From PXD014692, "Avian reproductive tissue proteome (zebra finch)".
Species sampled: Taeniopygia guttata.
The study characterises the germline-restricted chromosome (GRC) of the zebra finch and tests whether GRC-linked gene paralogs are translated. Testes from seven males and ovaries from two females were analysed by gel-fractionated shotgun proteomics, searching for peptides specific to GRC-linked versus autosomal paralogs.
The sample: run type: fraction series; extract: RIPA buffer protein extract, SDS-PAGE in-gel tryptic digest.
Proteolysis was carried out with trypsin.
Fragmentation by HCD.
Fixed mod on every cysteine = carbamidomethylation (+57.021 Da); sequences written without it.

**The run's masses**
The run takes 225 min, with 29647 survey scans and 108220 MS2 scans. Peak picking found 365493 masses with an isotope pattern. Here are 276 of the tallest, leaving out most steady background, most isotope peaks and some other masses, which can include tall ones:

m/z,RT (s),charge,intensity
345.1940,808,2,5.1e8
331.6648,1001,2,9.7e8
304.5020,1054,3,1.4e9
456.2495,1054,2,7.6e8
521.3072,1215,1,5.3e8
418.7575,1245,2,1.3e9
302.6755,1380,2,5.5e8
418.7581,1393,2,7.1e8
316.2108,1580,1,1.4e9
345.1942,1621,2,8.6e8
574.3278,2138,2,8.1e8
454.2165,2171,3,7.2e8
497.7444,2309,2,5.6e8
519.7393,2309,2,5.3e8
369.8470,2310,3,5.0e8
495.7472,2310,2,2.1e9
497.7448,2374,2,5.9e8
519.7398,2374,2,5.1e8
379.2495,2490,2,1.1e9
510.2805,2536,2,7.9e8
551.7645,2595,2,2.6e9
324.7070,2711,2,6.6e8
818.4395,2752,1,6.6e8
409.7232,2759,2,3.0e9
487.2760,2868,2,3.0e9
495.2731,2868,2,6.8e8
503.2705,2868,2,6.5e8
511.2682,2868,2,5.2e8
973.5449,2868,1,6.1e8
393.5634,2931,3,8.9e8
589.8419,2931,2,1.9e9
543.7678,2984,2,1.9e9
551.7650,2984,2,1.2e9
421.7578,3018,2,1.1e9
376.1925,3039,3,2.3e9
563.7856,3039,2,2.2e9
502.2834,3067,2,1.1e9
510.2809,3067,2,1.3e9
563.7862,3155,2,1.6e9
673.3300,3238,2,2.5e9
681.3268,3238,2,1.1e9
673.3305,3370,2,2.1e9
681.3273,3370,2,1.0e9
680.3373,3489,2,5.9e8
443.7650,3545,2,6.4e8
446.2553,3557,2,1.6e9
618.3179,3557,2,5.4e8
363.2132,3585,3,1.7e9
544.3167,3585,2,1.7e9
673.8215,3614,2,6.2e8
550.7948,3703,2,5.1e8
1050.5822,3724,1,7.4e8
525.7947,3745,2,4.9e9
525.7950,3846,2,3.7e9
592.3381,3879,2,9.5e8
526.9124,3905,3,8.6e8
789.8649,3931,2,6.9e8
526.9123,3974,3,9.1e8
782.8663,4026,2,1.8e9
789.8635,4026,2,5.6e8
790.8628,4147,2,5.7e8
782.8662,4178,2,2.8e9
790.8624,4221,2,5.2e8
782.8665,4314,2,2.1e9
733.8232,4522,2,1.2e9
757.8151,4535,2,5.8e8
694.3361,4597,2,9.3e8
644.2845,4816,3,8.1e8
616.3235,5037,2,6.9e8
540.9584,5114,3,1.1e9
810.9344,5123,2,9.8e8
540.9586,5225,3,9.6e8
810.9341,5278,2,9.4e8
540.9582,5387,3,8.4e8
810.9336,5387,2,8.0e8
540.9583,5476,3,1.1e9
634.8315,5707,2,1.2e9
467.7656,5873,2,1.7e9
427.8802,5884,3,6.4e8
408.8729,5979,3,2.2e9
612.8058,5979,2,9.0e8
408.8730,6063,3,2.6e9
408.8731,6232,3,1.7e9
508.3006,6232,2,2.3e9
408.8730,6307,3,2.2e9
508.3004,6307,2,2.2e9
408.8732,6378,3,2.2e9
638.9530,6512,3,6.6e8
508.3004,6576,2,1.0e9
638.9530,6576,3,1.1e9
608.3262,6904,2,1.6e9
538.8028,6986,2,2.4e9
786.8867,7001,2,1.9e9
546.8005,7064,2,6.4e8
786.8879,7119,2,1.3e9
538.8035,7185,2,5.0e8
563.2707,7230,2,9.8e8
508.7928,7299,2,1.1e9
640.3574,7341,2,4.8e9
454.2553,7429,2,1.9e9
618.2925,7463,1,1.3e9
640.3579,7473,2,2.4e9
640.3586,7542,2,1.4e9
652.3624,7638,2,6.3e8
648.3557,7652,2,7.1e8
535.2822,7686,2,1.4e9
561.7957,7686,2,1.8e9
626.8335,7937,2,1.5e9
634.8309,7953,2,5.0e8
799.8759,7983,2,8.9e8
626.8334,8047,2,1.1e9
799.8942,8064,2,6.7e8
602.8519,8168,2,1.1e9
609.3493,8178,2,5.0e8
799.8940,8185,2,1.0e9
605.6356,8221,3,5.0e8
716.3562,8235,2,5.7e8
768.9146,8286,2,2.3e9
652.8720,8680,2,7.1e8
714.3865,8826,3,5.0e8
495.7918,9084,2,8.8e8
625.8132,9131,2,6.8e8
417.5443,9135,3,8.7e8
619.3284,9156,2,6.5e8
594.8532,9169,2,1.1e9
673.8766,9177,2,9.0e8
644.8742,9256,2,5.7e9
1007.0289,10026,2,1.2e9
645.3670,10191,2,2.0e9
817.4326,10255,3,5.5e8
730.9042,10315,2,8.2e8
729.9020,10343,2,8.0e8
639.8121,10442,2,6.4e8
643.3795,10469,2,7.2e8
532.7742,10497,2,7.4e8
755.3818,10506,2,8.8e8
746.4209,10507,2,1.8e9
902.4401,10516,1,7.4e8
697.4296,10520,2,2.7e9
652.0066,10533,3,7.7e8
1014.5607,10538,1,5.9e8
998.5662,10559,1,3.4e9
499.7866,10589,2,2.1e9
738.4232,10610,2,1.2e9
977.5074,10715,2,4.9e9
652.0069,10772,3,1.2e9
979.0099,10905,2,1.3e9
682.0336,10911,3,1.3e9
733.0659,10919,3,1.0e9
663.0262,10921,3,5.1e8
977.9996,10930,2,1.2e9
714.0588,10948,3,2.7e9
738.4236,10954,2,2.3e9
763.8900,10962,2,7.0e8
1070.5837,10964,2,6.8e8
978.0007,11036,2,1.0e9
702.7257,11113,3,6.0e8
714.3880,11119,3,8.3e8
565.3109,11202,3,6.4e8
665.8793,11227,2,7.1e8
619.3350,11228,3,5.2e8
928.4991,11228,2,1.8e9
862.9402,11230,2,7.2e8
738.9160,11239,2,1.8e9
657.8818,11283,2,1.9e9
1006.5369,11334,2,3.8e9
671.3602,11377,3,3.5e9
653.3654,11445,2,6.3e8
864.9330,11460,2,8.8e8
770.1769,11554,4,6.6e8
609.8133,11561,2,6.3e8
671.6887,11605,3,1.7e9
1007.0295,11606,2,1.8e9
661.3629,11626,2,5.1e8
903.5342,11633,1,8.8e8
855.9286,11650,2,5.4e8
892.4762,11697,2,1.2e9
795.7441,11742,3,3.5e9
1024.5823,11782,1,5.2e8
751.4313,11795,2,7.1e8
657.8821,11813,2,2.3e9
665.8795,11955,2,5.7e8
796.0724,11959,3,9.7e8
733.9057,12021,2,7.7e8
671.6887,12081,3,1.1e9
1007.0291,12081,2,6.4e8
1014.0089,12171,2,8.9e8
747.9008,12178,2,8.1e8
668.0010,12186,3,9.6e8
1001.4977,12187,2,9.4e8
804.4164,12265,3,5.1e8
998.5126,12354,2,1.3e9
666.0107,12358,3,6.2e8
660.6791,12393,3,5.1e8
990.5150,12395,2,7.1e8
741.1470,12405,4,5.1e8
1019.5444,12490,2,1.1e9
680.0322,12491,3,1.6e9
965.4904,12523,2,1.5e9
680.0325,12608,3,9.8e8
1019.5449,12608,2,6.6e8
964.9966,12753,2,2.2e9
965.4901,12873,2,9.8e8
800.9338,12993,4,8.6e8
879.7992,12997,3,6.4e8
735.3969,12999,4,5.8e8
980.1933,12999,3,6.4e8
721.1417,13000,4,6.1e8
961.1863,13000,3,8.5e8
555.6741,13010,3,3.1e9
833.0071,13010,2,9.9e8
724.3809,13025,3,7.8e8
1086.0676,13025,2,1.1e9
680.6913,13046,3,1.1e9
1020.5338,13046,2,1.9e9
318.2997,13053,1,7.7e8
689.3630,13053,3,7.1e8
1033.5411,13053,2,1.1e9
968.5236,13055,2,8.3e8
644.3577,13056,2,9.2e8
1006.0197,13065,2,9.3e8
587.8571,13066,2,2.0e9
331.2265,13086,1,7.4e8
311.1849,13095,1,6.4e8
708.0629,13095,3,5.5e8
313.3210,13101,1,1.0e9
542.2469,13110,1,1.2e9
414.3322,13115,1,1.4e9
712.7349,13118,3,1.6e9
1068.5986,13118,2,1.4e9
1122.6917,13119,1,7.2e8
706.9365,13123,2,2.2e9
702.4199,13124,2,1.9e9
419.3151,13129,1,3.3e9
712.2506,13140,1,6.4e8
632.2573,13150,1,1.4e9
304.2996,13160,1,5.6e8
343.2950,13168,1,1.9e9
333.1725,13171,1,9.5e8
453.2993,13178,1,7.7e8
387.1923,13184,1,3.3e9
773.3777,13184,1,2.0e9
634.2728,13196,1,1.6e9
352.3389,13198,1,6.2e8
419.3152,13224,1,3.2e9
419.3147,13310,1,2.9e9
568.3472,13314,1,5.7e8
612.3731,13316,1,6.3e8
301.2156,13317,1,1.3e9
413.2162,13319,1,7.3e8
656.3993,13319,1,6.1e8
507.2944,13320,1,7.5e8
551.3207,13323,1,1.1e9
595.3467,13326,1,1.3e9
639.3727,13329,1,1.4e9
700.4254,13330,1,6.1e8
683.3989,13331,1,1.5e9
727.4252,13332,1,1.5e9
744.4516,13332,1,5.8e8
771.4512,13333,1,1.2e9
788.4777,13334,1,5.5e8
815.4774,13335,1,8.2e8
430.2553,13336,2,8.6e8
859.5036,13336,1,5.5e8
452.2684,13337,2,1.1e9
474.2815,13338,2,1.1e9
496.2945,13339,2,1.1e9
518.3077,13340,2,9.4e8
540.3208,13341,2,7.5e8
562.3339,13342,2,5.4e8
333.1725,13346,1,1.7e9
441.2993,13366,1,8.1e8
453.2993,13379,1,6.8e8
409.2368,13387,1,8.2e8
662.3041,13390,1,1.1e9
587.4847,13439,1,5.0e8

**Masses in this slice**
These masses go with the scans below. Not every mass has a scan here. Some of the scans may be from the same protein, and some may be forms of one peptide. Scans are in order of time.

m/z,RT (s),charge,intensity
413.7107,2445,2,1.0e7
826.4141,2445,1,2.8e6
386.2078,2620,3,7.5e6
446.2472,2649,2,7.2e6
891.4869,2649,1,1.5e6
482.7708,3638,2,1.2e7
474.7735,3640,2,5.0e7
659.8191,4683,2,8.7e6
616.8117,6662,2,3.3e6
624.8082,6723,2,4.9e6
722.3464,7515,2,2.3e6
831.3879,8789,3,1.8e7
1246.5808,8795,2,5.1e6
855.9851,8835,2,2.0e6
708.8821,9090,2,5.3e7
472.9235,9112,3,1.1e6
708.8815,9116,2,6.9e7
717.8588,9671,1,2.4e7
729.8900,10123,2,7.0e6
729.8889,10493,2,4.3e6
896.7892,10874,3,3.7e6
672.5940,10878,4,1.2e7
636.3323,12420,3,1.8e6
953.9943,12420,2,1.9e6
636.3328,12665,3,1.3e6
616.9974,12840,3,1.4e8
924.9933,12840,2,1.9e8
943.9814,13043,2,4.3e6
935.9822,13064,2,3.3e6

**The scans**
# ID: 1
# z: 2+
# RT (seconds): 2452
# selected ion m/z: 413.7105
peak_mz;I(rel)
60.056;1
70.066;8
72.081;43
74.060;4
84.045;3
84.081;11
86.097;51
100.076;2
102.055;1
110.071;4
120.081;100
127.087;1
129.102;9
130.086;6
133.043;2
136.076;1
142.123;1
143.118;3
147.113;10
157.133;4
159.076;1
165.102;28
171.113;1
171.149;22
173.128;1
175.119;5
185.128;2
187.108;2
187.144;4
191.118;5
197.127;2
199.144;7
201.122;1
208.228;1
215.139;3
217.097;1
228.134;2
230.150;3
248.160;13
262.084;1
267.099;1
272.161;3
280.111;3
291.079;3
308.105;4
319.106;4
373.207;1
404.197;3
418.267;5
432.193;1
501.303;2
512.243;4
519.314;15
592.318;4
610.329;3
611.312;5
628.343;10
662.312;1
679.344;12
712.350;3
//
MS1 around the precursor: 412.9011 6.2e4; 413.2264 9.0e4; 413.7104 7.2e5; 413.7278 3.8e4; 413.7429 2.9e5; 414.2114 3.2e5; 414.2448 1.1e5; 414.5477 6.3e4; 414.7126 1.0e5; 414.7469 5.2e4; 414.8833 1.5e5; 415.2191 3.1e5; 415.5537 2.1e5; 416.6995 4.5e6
Candidate: FCTGLTK (prob. 0.99)
Source protein: creatine kinase (CKB, H0ZRK1)
Peak annotations: y1 (147.113), y2 (248.160), y4 (418.267), y5 (519.314), y6 (679.344), b2 (308.105), y1-H2O (129.102), y1-NH3 (130.086), y2-H2O (230.150), y4-NH3++ (201.122), y5-H2O (501.303), y6-NH3 (662.312), a2 (280.111), internal GL-CO (143.118), internal TG (159.076), internal GL (171.113), internal LT-CO (187.144), internal LT-H2O (197.127), internal LT (215.139), internal CT (262.084), internal TGL (272.161), internal CTG (319.106), internal TGLT (373.207), internal CTGL (432.193), imm(T) (74.060), imm(K-NH3) (84.081), imm(L/I) (86.097), imm(F) (120.081), imm(C(cam)) (133.043)

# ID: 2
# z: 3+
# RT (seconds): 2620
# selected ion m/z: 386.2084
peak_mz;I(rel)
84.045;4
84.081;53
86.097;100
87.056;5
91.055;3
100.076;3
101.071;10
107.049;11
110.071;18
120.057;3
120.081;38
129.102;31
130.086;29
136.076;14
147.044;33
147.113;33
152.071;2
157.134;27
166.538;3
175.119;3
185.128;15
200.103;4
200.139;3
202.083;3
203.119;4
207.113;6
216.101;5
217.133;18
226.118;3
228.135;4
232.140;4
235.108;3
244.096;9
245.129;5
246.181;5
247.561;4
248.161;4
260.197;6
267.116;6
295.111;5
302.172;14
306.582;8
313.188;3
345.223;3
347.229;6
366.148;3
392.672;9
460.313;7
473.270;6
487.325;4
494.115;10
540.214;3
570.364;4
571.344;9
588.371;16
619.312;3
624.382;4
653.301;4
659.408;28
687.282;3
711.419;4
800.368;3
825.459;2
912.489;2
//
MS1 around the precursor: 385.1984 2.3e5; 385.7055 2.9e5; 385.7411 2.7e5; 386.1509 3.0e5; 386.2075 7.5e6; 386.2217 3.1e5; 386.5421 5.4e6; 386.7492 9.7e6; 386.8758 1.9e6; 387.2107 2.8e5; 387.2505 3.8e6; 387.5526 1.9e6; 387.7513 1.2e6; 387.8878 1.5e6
Candidate: PFSNSHNLLK (prob. 0.99)
Source protein: creatine kinase (CKB, H0ZRK1)
Peak annotations: y1 (147.113), y2 (260.197), y4 (487.325), y5 (624.382), y6 (711.419), y7 (825.459), y8 (912.489), b2 (245.129), b7++ (392.672), y1-H2O (129.102), y1-NH3 (130.086), a2 (217.133), imm(K-NH3) (84.081), imm(L/I) (86.097), imm(N) (87.056), imm(H) (110.071), imm(F) (120.081)

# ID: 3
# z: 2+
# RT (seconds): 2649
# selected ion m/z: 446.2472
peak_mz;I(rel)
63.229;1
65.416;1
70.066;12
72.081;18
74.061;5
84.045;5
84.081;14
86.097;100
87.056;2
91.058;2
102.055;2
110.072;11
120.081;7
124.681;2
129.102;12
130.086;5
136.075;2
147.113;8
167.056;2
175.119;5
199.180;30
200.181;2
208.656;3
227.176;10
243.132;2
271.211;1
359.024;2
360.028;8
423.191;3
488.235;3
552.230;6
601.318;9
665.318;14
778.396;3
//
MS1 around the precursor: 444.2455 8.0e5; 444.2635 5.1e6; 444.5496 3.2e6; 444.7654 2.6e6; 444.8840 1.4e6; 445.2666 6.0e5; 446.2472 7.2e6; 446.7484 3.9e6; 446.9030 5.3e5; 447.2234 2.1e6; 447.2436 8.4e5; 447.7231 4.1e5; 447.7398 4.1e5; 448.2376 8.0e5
Candidate: LLIEM(ox)EK (prob. 0.99)
Source protein: creatine kinase (CKB, H0ZRK1)
Peak annotations: y1 (147.113), y3 (423.191), y4 (552.230), y5 (665.318), y6 (778.396), b2 (227.176), y1-H2O (129.102), y1-NH3 (130.086), y4-CH4SO (488.235), y5-CH4SO (601.318), a2 (199.180), internal IE (243.132), imm(E-H2O) (84.045), imm(K-NH3) (84.081), imm(L/I) (86.097), imm(E) (102.055)

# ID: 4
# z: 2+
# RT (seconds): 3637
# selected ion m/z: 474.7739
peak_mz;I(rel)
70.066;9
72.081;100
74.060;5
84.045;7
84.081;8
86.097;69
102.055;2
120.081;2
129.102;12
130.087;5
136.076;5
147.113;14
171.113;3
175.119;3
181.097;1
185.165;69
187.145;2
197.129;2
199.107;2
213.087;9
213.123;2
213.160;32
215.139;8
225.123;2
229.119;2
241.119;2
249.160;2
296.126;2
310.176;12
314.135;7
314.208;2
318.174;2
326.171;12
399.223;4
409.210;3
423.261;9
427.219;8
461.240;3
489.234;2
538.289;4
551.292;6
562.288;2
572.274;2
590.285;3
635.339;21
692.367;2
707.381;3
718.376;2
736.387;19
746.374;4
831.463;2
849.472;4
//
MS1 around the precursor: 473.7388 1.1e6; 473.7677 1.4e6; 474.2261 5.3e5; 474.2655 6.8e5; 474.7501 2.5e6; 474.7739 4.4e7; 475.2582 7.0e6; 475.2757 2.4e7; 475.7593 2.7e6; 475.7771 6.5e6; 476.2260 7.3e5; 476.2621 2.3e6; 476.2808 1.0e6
Candidate: VLTPDLYK (prob. 0.99)
Source protein: creatine kinase (CKB, H0ZRK1)
Peak annotations: y1 (147.113), y2 (310.176), y3 (423.261), y4 (538.289), y5 (635.339), y5++ (318.174), y6 (736.387), y7 (849.472), b2 (213.160), b3 (314.208), y1-H2O (129.102), y1-NH3 (130.087), y6-H2O (718.376), y7-H2O (831.463), a2 (185.165), internal TP-CO (171.113), internal TP-H2O (181.097), internal LT-CO (187.145), internal LT-H2O (197.129), internal TP (199.107), internal PD (213.087), internal LT (215.139), internal DL (229.119), internal TPD-H2O (296.126), internal TPD (314.135), internal PDL (326.171), internal LTPD (427.219), internal PDLY (489.234), imm(P) (70.066), imm(V) (72.081), imm(T) (74.060), imm(K-NH3) (84.081), imm(L/I) (86.097), imm(Y) (136.076)

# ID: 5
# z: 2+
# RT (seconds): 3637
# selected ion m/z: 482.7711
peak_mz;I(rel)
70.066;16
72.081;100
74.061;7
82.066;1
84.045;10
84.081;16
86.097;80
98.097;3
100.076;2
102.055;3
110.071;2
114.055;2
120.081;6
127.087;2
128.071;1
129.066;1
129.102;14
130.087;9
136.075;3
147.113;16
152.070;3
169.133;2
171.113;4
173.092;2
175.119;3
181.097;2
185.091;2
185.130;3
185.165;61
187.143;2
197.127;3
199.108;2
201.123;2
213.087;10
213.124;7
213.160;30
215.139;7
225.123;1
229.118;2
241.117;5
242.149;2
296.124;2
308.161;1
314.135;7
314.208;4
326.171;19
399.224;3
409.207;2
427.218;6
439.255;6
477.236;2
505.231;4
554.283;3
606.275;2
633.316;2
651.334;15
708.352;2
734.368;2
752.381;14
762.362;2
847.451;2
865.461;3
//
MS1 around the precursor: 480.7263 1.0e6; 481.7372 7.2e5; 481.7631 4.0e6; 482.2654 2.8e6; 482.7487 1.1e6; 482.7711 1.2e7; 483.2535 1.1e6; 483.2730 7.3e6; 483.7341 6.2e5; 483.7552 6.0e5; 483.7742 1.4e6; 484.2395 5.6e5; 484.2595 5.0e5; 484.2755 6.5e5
Candidate: none found

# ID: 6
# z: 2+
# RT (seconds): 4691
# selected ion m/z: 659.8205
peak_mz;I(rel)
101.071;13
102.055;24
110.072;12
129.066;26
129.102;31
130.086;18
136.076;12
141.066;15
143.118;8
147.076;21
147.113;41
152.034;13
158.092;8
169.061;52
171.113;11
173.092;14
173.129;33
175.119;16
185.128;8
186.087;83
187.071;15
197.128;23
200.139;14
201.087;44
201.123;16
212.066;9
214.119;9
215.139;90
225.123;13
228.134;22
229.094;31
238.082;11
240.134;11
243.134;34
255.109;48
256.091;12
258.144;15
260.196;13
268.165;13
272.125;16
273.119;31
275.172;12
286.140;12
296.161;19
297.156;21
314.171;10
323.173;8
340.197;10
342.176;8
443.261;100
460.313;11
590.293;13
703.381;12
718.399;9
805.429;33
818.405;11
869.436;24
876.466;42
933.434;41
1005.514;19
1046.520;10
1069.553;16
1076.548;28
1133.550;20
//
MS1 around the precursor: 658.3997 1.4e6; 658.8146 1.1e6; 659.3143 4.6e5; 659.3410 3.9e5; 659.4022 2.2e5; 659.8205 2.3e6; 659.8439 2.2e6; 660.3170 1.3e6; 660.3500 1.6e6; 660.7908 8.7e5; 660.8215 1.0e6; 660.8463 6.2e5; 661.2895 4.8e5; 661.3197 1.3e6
Candidate: GQSIDDLM(ox)PAQK (prob. 0.99)
Source protein: creatine kinase (CKB, H0ZRK1)
Peak annotations: y1 (147.113), y2 (275.172), y4 (443.261), y5 (590.293), y6 (703.381), y7 (818.405), y8 (933.434), y9 (1046.520), y10 (1133.550), b2 (186.087), b3 (273.119), y1-H2O (129.102), y1-NH3 (130.086), y2-NH3 (258.144), y8-CH4SO (869.436), y10-CH4SO (1069.553), b2-NH3 (169.061), b3-H2O (255.109), b3-NH3 (256.091), a2 (158.092), internal PAQ (297.156), imm(Q) (101.071)

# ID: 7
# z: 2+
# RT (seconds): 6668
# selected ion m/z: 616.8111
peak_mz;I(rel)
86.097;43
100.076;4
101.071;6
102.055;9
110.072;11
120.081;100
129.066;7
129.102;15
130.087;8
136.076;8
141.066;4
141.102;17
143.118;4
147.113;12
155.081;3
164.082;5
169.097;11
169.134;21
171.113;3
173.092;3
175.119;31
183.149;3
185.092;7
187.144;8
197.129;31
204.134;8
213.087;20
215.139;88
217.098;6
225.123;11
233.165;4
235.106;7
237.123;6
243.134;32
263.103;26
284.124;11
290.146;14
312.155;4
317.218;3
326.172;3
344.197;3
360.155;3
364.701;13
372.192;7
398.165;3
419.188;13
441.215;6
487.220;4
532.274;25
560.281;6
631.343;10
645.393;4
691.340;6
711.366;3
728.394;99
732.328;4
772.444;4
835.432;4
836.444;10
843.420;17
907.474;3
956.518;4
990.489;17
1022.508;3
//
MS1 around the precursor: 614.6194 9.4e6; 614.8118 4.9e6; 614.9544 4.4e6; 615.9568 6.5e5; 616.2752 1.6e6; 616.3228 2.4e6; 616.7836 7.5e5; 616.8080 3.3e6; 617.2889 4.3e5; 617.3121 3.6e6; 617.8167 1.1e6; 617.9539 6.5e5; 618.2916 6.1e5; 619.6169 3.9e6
Candidate: ELFDPVIEDR (prob. 0.99)
Source protein: creatine kinase (CKB, H0ZRK1)
Peak annotations: y1 (175.119), y2 (290.146), y3 (419.188), y4 (532.274), y5 (631.343), y6 (728.394), y6++ (364.701), y7 (843.420), y8 (990.489), b2 (243.134), y6-NH3 (711.366), b2-H2O (225.123), b3-H2O (372.192), b4-H2O (487.220), a1 (102.055), a2 (215.139), internal PV-CO (169.134), internal DP-CO (185.092), internal PV (197.129), internal DP (213.087), internal FD-CO (235.106), internal FD (263.103), internal DPV (312.155), internal FDP (360.155), imm(L/I) (86.097), imm(F) (120.081)

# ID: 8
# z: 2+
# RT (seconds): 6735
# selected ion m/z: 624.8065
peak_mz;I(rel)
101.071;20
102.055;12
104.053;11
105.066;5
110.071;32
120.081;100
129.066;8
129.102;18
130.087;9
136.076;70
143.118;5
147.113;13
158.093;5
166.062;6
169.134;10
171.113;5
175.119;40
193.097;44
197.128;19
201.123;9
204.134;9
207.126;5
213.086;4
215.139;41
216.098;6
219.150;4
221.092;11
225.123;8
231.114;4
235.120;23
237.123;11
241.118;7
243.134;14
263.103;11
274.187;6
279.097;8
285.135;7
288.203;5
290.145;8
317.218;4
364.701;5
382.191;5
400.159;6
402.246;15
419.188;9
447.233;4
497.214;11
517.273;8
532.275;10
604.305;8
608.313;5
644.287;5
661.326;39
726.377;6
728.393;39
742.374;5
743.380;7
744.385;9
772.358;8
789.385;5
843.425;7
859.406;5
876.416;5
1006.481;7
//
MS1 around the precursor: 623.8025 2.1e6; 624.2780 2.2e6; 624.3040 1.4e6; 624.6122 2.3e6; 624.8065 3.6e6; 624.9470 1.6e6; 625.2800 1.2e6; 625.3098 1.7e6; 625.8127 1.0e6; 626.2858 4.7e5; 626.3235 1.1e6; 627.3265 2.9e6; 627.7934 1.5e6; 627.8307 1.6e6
Candidate: no confident match

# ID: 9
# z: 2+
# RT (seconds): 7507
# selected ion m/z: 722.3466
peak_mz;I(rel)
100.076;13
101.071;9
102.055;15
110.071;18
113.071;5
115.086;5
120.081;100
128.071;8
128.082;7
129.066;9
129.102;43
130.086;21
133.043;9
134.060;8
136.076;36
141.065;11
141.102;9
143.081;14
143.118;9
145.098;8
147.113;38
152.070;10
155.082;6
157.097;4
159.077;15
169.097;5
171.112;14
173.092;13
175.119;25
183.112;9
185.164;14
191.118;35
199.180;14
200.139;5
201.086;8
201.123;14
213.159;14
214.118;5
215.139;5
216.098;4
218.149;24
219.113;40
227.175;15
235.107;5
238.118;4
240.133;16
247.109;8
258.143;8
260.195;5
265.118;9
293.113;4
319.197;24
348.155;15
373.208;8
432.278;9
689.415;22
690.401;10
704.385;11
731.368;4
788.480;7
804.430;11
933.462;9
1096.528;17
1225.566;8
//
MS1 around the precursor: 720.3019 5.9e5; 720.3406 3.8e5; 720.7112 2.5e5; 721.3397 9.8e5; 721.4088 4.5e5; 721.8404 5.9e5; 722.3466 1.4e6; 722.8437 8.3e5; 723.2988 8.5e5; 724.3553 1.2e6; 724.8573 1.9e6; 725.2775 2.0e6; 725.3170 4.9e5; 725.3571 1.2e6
Candidate: FAEYEDMQAVLK (prob. 0.99)
Source protein: Bis(5'-nucleosyl)-tetraphosphatase [asymmetrical] (NUDT2, A0A674G7I2)
Peak annotations: y1 (147.113), y2 (260.195), y6 (689.415), y7 (804.430), y8 (933.462), y9 (1096.528), y10 (1225.566), b2 (219.113), b3 (348.155), y1-H2O (129.102), y1-NH3 (130.086), a2 (191.118), imm(Q) (101.071), imm(E) (102.055), imm(F) (120.081), imm(Y) (136.076)

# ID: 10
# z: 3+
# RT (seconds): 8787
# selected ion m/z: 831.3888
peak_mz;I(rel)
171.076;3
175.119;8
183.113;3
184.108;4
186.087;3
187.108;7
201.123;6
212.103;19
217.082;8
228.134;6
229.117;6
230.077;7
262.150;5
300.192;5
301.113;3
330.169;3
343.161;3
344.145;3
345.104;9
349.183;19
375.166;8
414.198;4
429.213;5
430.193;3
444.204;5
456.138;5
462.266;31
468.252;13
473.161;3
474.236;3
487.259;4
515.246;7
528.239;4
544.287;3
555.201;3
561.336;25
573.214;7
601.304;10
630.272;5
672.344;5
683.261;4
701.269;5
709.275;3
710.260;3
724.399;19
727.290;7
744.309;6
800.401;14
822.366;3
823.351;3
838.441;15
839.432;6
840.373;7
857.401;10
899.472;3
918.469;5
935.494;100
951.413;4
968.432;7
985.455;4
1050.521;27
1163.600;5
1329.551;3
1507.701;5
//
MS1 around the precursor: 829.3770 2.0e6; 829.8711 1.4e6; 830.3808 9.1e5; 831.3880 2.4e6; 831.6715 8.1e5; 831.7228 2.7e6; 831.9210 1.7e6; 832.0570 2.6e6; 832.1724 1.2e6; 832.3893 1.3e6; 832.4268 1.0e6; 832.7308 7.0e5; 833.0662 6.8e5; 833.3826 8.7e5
Candidate: TDLNADNLQGGDDLDPNYVLSSR (prob. 0.99)
Source protein: creatine kinase (CKB, H0ZRK1)
Peak annotations: y1 (175.119), y2 (262.150), y3 (349.183), y4 (462.266), y5 (561.336), y6 (724.399), y7 (838.441), y8 (935.494), y8++ (468.252), y9 (1050.521), y10 (1163.600), y14 (1507.701), b2 (217.082), b3 (330.169), b4 (444.204), b5 (515.246), b6 (630.272), b7 (744.309), b8 (857.401), b9 (985.455), b13 (1329.551), y8-NH3 (918.469), b7-NH3 (727.290), b8-NH3 (840.373), b9-NH3 (968.432), internal LS-H2O (183.113), internal PN-CO (184.108), internal NA (186.087), internal LS (201.123), internal PN (212.103), internal LN (228.134), internal DL (229.117), internal DN (230.077), internal VLS (300.192), internal NAD (301.113), internal DLN (343.161), internal DDL (344.145), internal GGDD (345.104), internal PNY (375.166), internal DLNA (414.198), internal PNYV (474.236)

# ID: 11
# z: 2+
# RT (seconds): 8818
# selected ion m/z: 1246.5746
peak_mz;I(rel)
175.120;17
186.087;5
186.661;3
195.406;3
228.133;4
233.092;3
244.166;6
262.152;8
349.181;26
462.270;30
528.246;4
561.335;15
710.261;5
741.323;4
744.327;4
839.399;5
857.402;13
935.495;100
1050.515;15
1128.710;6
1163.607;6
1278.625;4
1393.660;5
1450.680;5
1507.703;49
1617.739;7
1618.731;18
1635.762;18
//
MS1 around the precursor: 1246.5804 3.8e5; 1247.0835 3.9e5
Same neutral mass as scan 10, in a different charge state. Recurring here: scan 10's y2, y3, y4, y5, y8, y9, y10 and y14.
Candidate: TDLNADNLQGGDDLDPNYVLSSR (prob. 0.99)
Source protein: creatine kinase (CKB, H0ZRK1)
Peak annotations: y1 (175.120), y2 (262.152), y3 (349.181), y4 (462.270), y5 (561.335), y8 (935.495), y9 (1050.515), y10 (1163.607), y11 (1278.625), y12 (1393.660), y13 (1450.680), y14 (1507.703), y15 (1635.762), b8 (857.402), y15-H2O (1617.739), y15-NH3 (1618.731), b8-H2O (839.399), internal NA (186.087), internal LN (228.133)

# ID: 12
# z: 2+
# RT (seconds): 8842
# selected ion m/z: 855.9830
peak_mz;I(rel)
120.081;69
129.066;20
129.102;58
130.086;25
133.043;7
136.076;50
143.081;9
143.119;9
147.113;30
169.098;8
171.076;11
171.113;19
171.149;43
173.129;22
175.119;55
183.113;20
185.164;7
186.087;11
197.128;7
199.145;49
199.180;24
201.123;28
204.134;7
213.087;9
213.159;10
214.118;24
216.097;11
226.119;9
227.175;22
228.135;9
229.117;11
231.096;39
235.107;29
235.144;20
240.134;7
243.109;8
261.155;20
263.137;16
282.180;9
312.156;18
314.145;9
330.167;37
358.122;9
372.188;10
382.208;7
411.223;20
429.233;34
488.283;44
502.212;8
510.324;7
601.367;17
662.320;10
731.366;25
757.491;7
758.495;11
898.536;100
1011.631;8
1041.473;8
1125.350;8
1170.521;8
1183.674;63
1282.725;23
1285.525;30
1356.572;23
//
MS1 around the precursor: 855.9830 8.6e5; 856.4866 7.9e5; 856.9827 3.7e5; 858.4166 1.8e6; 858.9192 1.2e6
Candidate: VVTEVGDIPTVLVQNK (prob. 0.99)
Source protein: Ras-related protein Rab-23 (RAB23, A0A674HGX9)
Peak annotations: y1 (147.113), y2 (261.155), y4 (488.283), y5 (601.367), y8 (898.536), y9 (1011.631), y11 (1183.674), y12 (1282.725), b2 (199.145), b4 (429.233), y1-H2O (129.102), y1-NH3 (130.086), y3-NH3 (372.188), b3-H2O (282.180), b4-H2O (411.223), a2 (171.149), internal VTE-H2O (312.156), internal VTE (330.167)

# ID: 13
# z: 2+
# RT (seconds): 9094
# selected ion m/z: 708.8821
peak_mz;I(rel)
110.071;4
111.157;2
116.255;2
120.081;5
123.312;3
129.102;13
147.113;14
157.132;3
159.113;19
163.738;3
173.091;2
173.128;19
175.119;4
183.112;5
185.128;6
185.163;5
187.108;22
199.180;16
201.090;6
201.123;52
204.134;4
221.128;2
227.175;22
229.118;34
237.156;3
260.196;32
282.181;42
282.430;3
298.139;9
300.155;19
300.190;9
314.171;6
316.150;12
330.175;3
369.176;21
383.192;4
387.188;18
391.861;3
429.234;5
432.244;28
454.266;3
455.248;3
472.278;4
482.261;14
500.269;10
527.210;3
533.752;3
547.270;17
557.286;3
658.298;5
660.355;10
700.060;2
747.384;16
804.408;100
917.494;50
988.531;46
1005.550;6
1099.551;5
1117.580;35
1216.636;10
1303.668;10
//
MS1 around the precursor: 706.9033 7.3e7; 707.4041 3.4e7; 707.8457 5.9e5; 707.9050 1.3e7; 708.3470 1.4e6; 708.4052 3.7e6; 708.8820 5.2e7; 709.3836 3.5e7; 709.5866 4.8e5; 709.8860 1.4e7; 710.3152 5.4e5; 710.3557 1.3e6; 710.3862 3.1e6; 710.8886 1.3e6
Candidate: LSVEALGSLDGDLK (prob. 0.99)
Source protein: creatine kinase (CKB, H0ZRK1)
Peak annotations: y1 (147.113), y2 (260.196), y4 (432.244), y5 (547.270), y6 (660.355), y7 (747.384), y8 (804.408), y9 (917.494), y10 (988.531), y11 (1117.580), y12 (1216.636), y13 (1303.668), b2 (201.123), b3 (300.190), b4 (429.234), b5 (500.269), y1-H2O (129.102), y11-H2O (1099.551), b2-H2O (183.112), b3-H2O (282.181), b5-H2O (482.261), a2 (173.128), a5 (472.278), internal AL-CO (157.132), internal SV-CO (159.113), internal AL (185.128), internal SV (187.108), internal VE (229.118), internal SVE-H2O (298.139), internal VEA (300.155), internal EAL (314.171), internal SVE (316.150), internal SVEA (387.188)

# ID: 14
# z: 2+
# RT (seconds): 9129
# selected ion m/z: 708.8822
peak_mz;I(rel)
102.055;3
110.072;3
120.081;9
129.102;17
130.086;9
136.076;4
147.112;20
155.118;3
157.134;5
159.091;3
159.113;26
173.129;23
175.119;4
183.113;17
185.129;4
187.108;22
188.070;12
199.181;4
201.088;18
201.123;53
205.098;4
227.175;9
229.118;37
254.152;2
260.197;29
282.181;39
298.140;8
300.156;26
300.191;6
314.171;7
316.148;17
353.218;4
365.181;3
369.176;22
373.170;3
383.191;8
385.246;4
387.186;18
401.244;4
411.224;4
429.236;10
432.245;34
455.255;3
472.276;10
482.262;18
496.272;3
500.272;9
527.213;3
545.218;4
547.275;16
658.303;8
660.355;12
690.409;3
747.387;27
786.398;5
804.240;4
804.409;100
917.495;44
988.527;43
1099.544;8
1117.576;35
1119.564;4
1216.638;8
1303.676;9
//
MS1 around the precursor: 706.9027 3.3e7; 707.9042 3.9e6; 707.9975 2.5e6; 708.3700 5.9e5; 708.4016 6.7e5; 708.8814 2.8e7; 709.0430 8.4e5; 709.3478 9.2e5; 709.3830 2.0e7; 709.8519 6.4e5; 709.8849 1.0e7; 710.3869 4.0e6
Same precursor as scan 13. Recurring here: that scan's y6, y7, y8, y9, y10, y11, y12 and y13.
Candidate: LSVEALGSLDGDLK (prob. 0.99)
Source protein: creatine kinase (CKB, H0ZRK1)
Peak annotations: y1 (147.112), y2 (260.197), y4 (432.245), y5 (547.275), y6 (660.355), y7 (747.387), y8 (804.409), y9 (917.495), y10 (988.527), y11 (1117.576), y12 (1216.638), y13 (1303.676), b2 (201.123), b3 (300.191), b4 (429.236), b5 (500.272), y1-H2O (129.102), y1-NH3 (130.086), y8-H2O (786.398), b2-H2O (183.113), b3-H2O (282.181), b4-H2O (411.224), b5-H2O (482.262), a2 (173.129), a5 (472.276), internal AL-CO (157.134), internal SV-CO (159.113), internal AL (185.129), internal SV (187.108), internal EA (201.088), internal VE (229.118), internal SVE-H2O (298.140), internal VEA (300.156), internal EAL (314.171), internal SVE (316.148), internal GSLD (373.170), internal SVEA (387.186), imm(E) (102.055)

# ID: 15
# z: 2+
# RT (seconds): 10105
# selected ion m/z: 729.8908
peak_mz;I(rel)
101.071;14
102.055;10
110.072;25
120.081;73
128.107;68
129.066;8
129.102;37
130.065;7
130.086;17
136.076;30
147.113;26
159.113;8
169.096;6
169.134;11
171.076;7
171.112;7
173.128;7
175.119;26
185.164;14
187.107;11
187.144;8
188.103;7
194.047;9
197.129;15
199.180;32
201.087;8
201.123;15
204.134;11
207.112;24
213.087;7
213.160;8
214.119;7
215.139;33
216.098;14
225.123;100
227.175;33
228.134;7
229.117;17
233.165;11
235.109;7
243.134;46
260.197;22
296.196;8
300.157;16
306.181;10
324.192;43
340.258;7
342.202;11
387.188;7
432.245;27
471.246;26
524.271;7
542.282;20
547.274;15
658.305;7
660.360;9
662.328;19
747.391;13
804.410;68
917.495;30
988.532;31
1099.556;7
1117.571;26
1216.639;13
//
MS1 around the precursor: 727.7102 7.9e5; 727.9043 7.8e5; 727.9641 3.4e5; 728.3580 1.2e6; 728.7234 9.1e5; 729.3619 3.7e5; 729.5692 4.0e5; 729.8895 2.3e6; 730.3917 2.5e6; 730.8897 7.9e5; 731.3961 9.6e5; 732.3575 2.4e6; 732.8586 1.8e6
Compared with scan 14, this peptide measures about 42.02 Da heavier. The peaks in common include scan 14's y5, y6, y7, y8, y9, y10, y11 and y12. Moved by the same mass: scan 14's b2 to 243.134, b3 to 342.202, b4 to 471.246, b5 to 542.282.
Candidate: (ac)-LSVEALGSLDGDLK (prob. 0.85)
Source protein: creatine kinase (CKB, H0ZRK1)
Peak annotations: y1 (147.113), y2 (260.197), y4 (432.245), y5 (547.274), y6 (660.360), y7 (747.391), y8 (804.410), y9 (917.495), y10 (988.532), y11 (1117.571), y12 (1216.639), b2 (243.134), b3 (342.202), b4 (471.246), b5 (542.282), y1-H2O (129.102), y1-NH3 (130.086), y11-H2O (1099.556), b2-H2O (225.123), b3-H2O (324.192), b5-H2O (524.271), a1 (128.107), a2 (215.139), internal SV-CO (159.113), internal SV-H2O (169.096), internal LG (171.112), internal SL-CO (173.128), internal SV (187.107), internal EA (201.087), internal SL (201.123), internal VE (229.117), internal VEA (300.157), internal SVEA (387.188), imm(E) (102.055)

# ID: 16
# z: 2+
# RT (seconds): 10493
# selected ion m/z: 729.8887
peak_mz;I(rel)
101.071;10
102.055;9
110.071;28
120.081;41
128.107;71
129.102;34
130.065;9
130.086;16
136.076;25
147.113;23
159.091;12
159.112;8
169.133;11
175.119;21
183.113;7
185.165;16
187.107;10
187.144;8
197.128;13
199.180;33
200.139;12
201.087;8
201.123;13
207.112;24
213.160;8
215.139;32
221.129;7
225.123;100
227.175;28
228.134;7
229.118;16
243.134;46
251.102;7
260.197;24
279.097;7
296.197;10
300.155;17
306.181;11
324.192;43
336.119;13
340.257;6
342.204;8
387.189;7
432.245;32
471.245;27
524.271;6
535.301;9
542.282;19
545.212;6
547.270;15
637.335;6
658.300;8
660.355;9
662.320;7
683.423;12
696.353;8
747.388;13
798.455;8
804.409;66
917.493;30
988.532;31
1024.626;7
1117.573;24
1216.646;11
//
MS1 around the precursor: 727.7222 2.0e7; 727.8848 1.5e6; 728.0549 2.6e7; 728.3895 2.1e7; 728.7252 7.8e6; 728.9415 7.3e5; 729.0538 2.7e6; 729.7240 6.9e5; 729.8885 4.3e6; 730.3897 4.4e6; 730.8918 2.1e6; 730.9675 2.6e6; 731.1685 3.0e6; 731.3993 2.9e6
The same precursor as scan 15, but 6 min later. Shared peaks include that scan's y5, y6, y7, y8, y9, y10, y11 and y12.
Candidate: (ac)-LSVEALGSLDGDLK (prob. 0.85)
Source protein: creatine kinase (CKB, H0ZRK1)
Peak annotations: y1 (147.113), y2 (260.197), y4 (432.245), y5 (547.270), y6 (660.355), y7 (747.388), y8 (804.409), y9 (917.493), y10 (988.532), y11 (1117.573), y12 (1216.646), b2 (243.134), b3 (342.204), b4 (471.245), b5 (542.282), y1-H2O (129.102), y1-NH3 (130.086), b2-H2O (225.123), b3-H2O (324.192), b5-H2O (524.271), a1 (128.107), a2 (215.139), internal SV-CO (159.112), internal SL-H2O (183.113), internal SV (187.107), internal EA (201.087), internal SL (201.123), internal VE (229.118), internal VEA (300.155), internal SVEA (387.189), imm(E) (102.055)

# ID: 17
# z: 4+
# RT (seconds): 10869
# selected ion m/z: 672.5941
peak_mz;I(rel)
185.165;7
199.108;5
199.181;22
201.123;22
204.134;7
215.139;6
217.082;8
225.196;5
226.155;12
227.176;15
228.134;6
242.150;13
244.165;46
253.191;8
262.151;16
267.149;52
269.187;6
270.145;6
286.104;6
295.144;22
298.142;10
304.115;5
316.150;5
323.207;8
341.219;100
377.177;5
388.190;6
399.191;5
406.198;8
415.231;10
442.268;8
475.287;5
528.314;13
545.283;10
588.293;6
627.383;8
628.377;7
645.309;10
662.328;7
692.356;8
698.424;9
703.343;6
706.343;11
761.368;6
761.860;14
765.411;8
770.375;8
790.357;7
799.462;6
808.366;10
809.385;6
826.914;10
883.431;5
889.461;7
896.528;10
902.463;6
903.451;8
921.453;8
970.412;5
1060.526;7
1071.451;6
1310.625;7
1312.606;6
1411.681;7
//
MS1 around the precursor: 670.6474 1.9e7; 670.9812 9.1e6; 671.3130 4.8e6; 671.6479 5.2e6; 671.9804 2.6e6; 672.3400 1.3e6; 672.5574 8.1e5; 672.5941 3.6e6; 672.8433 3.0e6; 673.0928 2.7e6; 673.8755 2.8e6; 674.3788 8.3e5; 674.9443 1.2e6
Candidate: VTDSIEYLLLQTSYGTHHWTPPK with an M+1 precursor (prob. 0.99)
Source protein: Bis(5'-nucleosyl)-tetraphosphatase [asymmetrical] (NUDT2, A0A674G7I2)
Peak annotations: y2 (244.165), y3 (341.219), y4 (442.268), y6 (765.411), y7 (902.463), y9 (1060.526), y11 (1310.625), y12 (1411.681), y12++ (706.343), y13++ (770.375), y14++ (826.914), b2 (201.123), b3 (316.150), b6 (645.309), b7 (808.366), b8 (921.453), y2-H2O (226.155), y3-H2O (323.207), y13-H2O++ (761.368), y13-NH3++ (761.860), b3-H2O (298.142), b7-H2O (790.357), b8-H2O (903.451), internal TP (199.108), internal LL-CO (199.181), internal TD (217.082), internal LL (227.176), internal LQ (242.150), internal TDS-H2O (286.104), internal TDS (304.115), internal IEY (406.198)

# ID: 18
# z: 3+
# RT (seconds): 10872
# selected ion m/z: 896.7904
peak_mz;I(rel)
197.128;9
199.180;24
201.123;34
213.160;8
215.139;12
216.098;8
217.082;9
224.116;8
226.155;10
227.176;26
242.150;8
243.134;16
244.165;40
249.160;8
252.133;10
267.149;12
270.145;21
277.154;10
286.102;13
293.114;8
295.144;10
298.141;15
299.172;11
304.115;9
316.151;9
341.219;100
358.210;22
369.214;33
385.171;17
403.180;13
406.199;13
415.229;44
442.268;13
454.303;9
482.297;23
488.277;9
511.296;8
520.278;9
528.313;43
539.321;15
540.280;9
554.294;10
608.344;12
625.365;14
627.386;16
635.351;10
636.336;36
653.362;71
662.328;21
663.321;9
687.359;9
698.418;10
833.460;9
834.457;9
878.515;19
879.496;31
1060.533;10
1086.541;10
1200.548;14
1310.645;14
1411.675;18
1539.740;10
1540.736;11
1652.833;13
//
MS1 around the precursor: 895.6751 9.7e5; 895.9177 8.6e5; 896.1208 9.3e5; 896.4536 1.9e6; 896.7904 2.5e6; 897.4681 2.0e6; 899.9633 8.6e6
Candidate: VTDSIEYLLLQTSYGTHHWTPPK with an M+2 precursor (prob. 0.98)
Source protein: Bis(5'-nucleosyl)-tetraphosphatase [asymmetrical] (NUDT2, A0A674G7I2)
Peak annotations: y2 (244.165), y3 (341.219), y4 (442.268), y9 (1060.533), y11 (1310.645), y12 (1411.675), y13 (1539.740), y14 (1652.833), b2 (201.123), b3 (316.151), b4 (403.180), y2-H2O (226.155), b3-H2O (298.141), b4-H2O (385.171), internal TDS-H2O (286.102), internal TDS (304.115), internal IEY (406.199), y13 iso1 (1540.736)

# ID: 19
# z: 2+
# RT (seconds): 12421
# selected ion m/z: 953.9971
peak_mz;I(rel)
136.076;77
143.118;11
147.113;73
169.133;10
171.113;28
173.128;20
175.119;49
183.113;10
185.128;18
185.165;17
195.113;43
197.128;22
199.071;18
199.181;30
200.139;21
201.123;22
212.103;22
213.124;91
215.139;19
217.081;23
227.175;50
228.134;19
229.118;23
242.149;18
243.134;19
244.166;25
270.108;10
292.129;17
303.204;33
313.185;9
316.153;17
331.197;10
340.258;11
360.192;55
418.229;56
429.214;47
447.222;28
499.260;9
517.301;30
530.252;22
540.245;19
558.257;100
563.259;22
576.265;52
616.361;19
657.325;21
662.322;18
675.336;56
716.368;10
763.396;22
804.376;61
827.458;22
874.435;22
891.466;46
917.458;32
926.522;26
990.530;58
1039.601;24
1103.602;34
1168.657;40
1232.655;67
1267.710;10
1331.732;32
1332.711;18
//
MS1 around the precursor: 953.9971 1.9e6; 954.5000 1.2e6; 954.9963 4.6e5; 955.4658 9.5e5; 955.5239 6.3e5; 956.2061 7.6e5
Candidate: (ac)-LGFSEVELVQM(ox)VVDGVK (prob. 0.90)
Source protein: creatine kinase (CKB, H0ZRK1)
Peak annotations: y1 (147.113), y3 (303.204), y4 (418.229), y5 (517.301), y6 (616.361), y7 (763.396), y8 (891.466), y9 (990.530), y10 (1103.602), y11 (1232.655), y12 (1331.732), b2 (213.124), b3 (360.192), b4 (447.222), b5 (576.265), b6 (675.336), b7 (804.376), b8 (917.458), y8-CH4SO (827.458), y8-NH3 (874.435), y11-CH4SO (1168.657), b2-H2O (195.113), b4-H2O (429.214), b5-H2O (558.257), b6-H2O (657.325), a2 (185.128), internal SE-H2O (199.071), internal VQ-CO (200.139), internal EV-CO (201.123), internal EL-CO (215.139), internal SE (217.081), internal VQ (228.134), internal EV (229.118), internal EL (243.134), internal GFS (292.129), internal SEV (316.153)

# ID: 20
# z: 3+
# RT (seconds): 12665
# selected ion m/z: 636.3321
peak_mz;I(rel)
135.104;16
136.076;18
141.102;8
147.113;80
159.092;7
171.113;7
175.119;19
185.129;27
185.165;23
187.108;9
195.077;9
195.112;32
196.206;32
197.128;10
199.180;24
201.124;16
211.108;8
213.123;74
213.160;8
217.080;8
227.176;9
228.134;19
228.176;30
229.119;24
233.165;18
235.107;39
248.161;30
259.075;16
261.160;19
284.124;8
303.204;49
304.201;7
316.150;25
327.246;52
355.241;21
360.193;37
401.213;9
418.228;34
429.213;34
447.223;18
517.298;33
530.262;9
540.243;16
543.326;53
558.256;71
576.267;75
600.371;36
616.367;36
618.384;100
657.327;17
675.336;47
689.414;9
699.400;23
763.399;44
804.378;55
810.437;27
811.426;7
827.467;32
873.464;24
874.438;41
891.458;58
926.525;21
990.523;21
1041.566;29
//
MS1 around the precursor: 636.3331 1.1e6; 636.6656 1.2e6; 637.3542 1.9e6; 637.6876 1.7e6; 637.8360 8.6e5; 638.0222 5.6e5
The same neutral mass as scan 19, at another charge, but 4 min later. Recurring here: scan 19's y1, y3, y4, y5, y6, y7, y8 and y9.
Candidate: (ac)-LGFSEVELVQM(ox)VVDGVK (prob. 0.90)
Source protein: creatine kinase (CKB, H0ZRK1)
Peak annotations: y1 (147.113), y3 (303.204), y4 (418.228), y5 (517.298), y6 (616.367), y7 (763.399), y8 (891.458), y9 (990.523), b2 (213.123), b3 (360.193), b4 (447.223), b5 (576.267), b6 (675.336), b7 (804.378), y7-CH4SO (699.400), y8-CH4SO (827.467), y8-NH3 (874.438), y9-CH4SO (926.525), b2-H2O (195.112), b4-H2O (429.213), b5-H2O (558.256), b6-H2O (657.327), a2 (185.129), internal LV-CO (185.165), internal EV-CO (201.124), internal EV-H2O (211.108), internal LV (213.160), internal SE (217.080), internal VQ (228.134), internal EV (229.119), internal FS (235.107), internal SEV (316.150)

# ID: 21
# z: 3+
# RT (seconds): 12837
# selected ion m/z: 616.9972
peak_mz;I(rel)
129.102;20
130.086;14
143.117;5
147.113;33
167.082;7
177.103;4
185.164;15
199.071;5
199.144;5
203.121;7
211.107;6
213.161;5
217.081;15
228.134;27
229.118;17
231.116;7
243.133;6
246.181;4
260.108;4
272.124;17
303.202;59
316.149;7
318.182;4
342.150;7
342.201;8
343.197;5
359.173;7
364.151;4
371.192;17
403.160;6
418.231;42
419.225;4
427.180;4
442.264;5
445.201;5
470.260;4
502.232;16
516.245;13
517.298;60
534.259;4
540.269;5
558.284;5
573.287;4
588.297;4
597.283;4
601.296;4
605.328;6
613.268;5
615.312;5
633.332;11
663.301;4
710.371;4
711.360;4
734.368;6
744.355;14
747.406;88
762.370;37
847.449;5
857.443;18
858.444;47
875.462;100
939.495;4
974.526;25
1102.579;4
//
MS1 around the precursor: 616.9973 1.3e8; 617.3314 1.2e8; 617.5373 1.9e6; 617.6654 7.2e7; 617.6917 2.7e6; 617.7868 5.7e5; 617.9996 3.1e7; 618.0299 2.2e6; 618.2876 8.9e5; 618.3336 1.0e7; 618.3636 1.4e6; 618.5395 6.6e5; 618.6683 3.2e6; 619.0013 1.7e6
Compared with scan 20, the neutral mass is about 58.00 Da lighter. Recurring here: that scan's y1, y3, y4 and y5.
Candidate: LGFSEVELVQMVVDGVK (prob. 0.99)
Source protein: creatine kinase (CKB, H0ZRK1)
Peak annotations: y1 (147.113), y2 (246.181), y3 (303.202), y4 (418.231), y5 (517.298), y7 (747.406), b3 (318.182), b5 (534.259), b6 (633.332), b7 (762.370), b8 (875.462), b9 (974.526), b10 (1102.579), y1-H2O (129.102), y1-NH3 (130.086), y8-NH3 (858.444), b5-H2O (516.245), b6-H2O (615.312), b7-H2O (744.355), b8-H2O (857.443), a2 (143.117), a6 (605.328), a7 (734.368), internal LV-CO (185.164), internal SE-H2O (199.071), internal VV (199.144), internal MV-CO (203.121), internal EV-H2O (211.107), internal LV (213.161), internal SE (217.081), internal VQ (228.134), internal EV (229.118), internal MV (231.116), internal EL (243.133), internal QM (260.108), internal VDG (272.124), internal SEV (316.149), internal VEL (342.201), internal VQM (359.173), internal FSE (364.151), internal VVDG (371.192), internal ELVQ (470.260)

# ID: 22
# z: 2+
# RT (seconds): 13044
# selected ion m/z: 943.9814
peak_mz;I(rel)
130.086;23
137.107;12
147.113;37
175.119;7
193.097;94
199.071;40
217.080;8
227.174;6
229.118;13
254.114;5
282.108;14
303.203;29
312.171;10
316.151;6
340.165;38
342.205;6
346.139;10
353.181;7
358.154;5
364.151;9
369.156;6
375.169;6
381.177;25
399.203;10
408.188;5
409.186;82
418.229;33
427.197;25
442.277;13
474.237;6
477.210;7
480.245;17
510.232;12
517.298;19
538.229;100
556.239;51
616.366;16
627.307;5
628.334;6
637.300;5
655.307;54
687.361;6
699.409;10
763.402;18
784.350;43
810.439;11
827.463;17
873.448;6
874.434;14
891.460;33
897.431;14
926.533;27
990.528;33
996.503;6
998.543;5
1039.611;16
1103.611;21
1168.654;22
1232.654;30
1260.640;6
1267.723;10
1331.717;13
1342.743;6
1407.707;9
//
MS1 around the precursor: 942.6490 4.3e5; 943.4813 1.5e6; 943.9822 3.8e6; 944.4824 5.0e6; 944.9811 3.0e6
Candidate: not identified

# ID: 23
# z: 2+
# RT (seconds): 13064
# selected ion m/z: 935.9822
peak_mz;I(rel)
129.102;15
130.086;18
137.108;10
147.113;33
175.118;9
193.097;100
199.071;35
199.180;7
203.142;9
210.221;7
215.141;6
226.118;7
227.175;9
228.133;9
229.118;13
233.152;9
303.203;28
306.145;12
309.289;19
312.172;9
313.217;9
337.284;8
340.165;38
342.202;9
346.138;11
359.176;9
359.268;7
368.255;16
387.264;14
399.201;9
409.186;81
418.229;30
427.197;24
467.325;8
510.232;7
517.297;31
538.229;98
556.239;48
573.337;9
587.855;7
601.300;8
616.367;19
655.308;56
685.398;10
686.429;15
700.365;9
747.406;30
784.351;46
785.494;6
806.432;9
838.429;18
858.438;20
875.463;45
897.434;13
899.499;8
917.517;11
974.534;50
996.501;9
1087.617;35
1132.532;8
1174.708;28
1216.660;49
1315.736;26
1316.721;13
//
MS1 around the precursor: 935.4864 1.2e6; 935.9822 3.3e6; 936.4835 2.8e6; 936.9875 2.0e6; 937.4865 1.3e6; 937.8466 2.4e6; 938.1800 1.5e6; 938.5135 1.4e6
Candidate: unassigned

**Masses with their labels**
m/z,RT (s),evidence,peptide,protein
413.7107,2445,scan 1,FCTGLTK,CKB
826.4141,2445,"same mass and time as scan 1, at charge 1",FCTGLTK,CKB
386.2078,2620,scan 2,PFSNSHNLLK,CKB
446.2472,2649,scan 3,LLIEM(ox)EK,CKB
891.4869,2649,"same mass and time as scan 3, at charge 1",LLIEM(ox)EK,CKB
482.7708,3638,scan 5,not assigned,-
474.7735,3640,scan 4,VLTPDLYK,CKB
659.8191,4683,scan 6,GQSIDDLM(ox)PAQK,CKB
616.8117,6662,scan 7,ELFDPVIEDR,CKB
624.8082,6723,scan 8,not assigned,-
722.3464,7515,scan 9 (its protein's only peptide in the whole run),FAEYEDMQAVLK,NUDT2 (rests on one peptide)
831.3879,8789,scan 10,TDLNADNLQGGDDLDPNYVLSSR,CKB
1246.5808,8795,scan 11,TDLNADNLQGGDDLDPNYVLSSR,CKB
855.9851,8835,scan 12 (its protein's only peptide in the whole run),VVTEVGDIPTVLVQNK,RAB23 (rests on one peptide)
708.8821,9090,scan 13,LSVEALGSLDGDLK,CKB
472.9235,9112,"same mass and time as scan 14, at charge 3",LSVEALGSLDGDLK,CKB
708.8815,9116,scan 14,LSVEALGSLDGDLK,CKB
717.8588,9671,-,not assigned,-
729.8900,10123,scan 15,(ac)-LSVEALGSLDGDLK,CKB
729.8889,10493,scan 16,(ac)-LSVEALGSLDGDLK,CKB
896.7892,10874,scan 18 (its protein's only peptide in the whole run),VTDSIEYLLLQTSYGTHHWTPPK with an M+2 precursor,NUDT2 (rests on one peptide)
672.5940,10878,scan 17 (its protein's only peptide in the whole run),VTDSIEYLLLQTSYGTHHWTPPK with an M+1 precursor,NUDT2 (rests on one peptide)
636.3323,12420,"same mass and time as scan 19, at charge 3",(ac)-LGFSEVELVQM(ox)VVDGVK,CKB
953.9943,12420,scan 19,(ac)-LGFSEVELVQM(ox)VVDGVK,CKB
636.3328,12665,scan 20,(ac)-LGFSEVELVQM(ox)VVDGVK,CKB
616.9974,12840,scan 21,LGFSEVELVQMVVDGVK,CKB
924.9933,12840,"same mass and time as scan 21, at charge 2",LGFSEVELVQMVVDGVK,CKB
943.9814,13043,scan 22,not assigned,-
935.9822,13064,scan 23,not assigned,-

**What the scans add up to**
- Scans 1, 2, 3, 4, 6, 7, 10, 11, 13, 14, 15, 16, 19, 20 and 21: 9 peptides of creatine kinase (CKB, H0ZRK1). These scans cover residues 50-59, 81-88, 135-144, 156-178, 205-218, 301-307, 390-413 and 418-429 of its 429 residues.
- Scans 9, 17 and 18: 2 peptides of Bis(5'-nucleosyl)-tetraphosphatase [asymmetrical] (NUDT2, A0A674G7I2). These scans cover residues 22-44 and 127-138 of its 148 residues.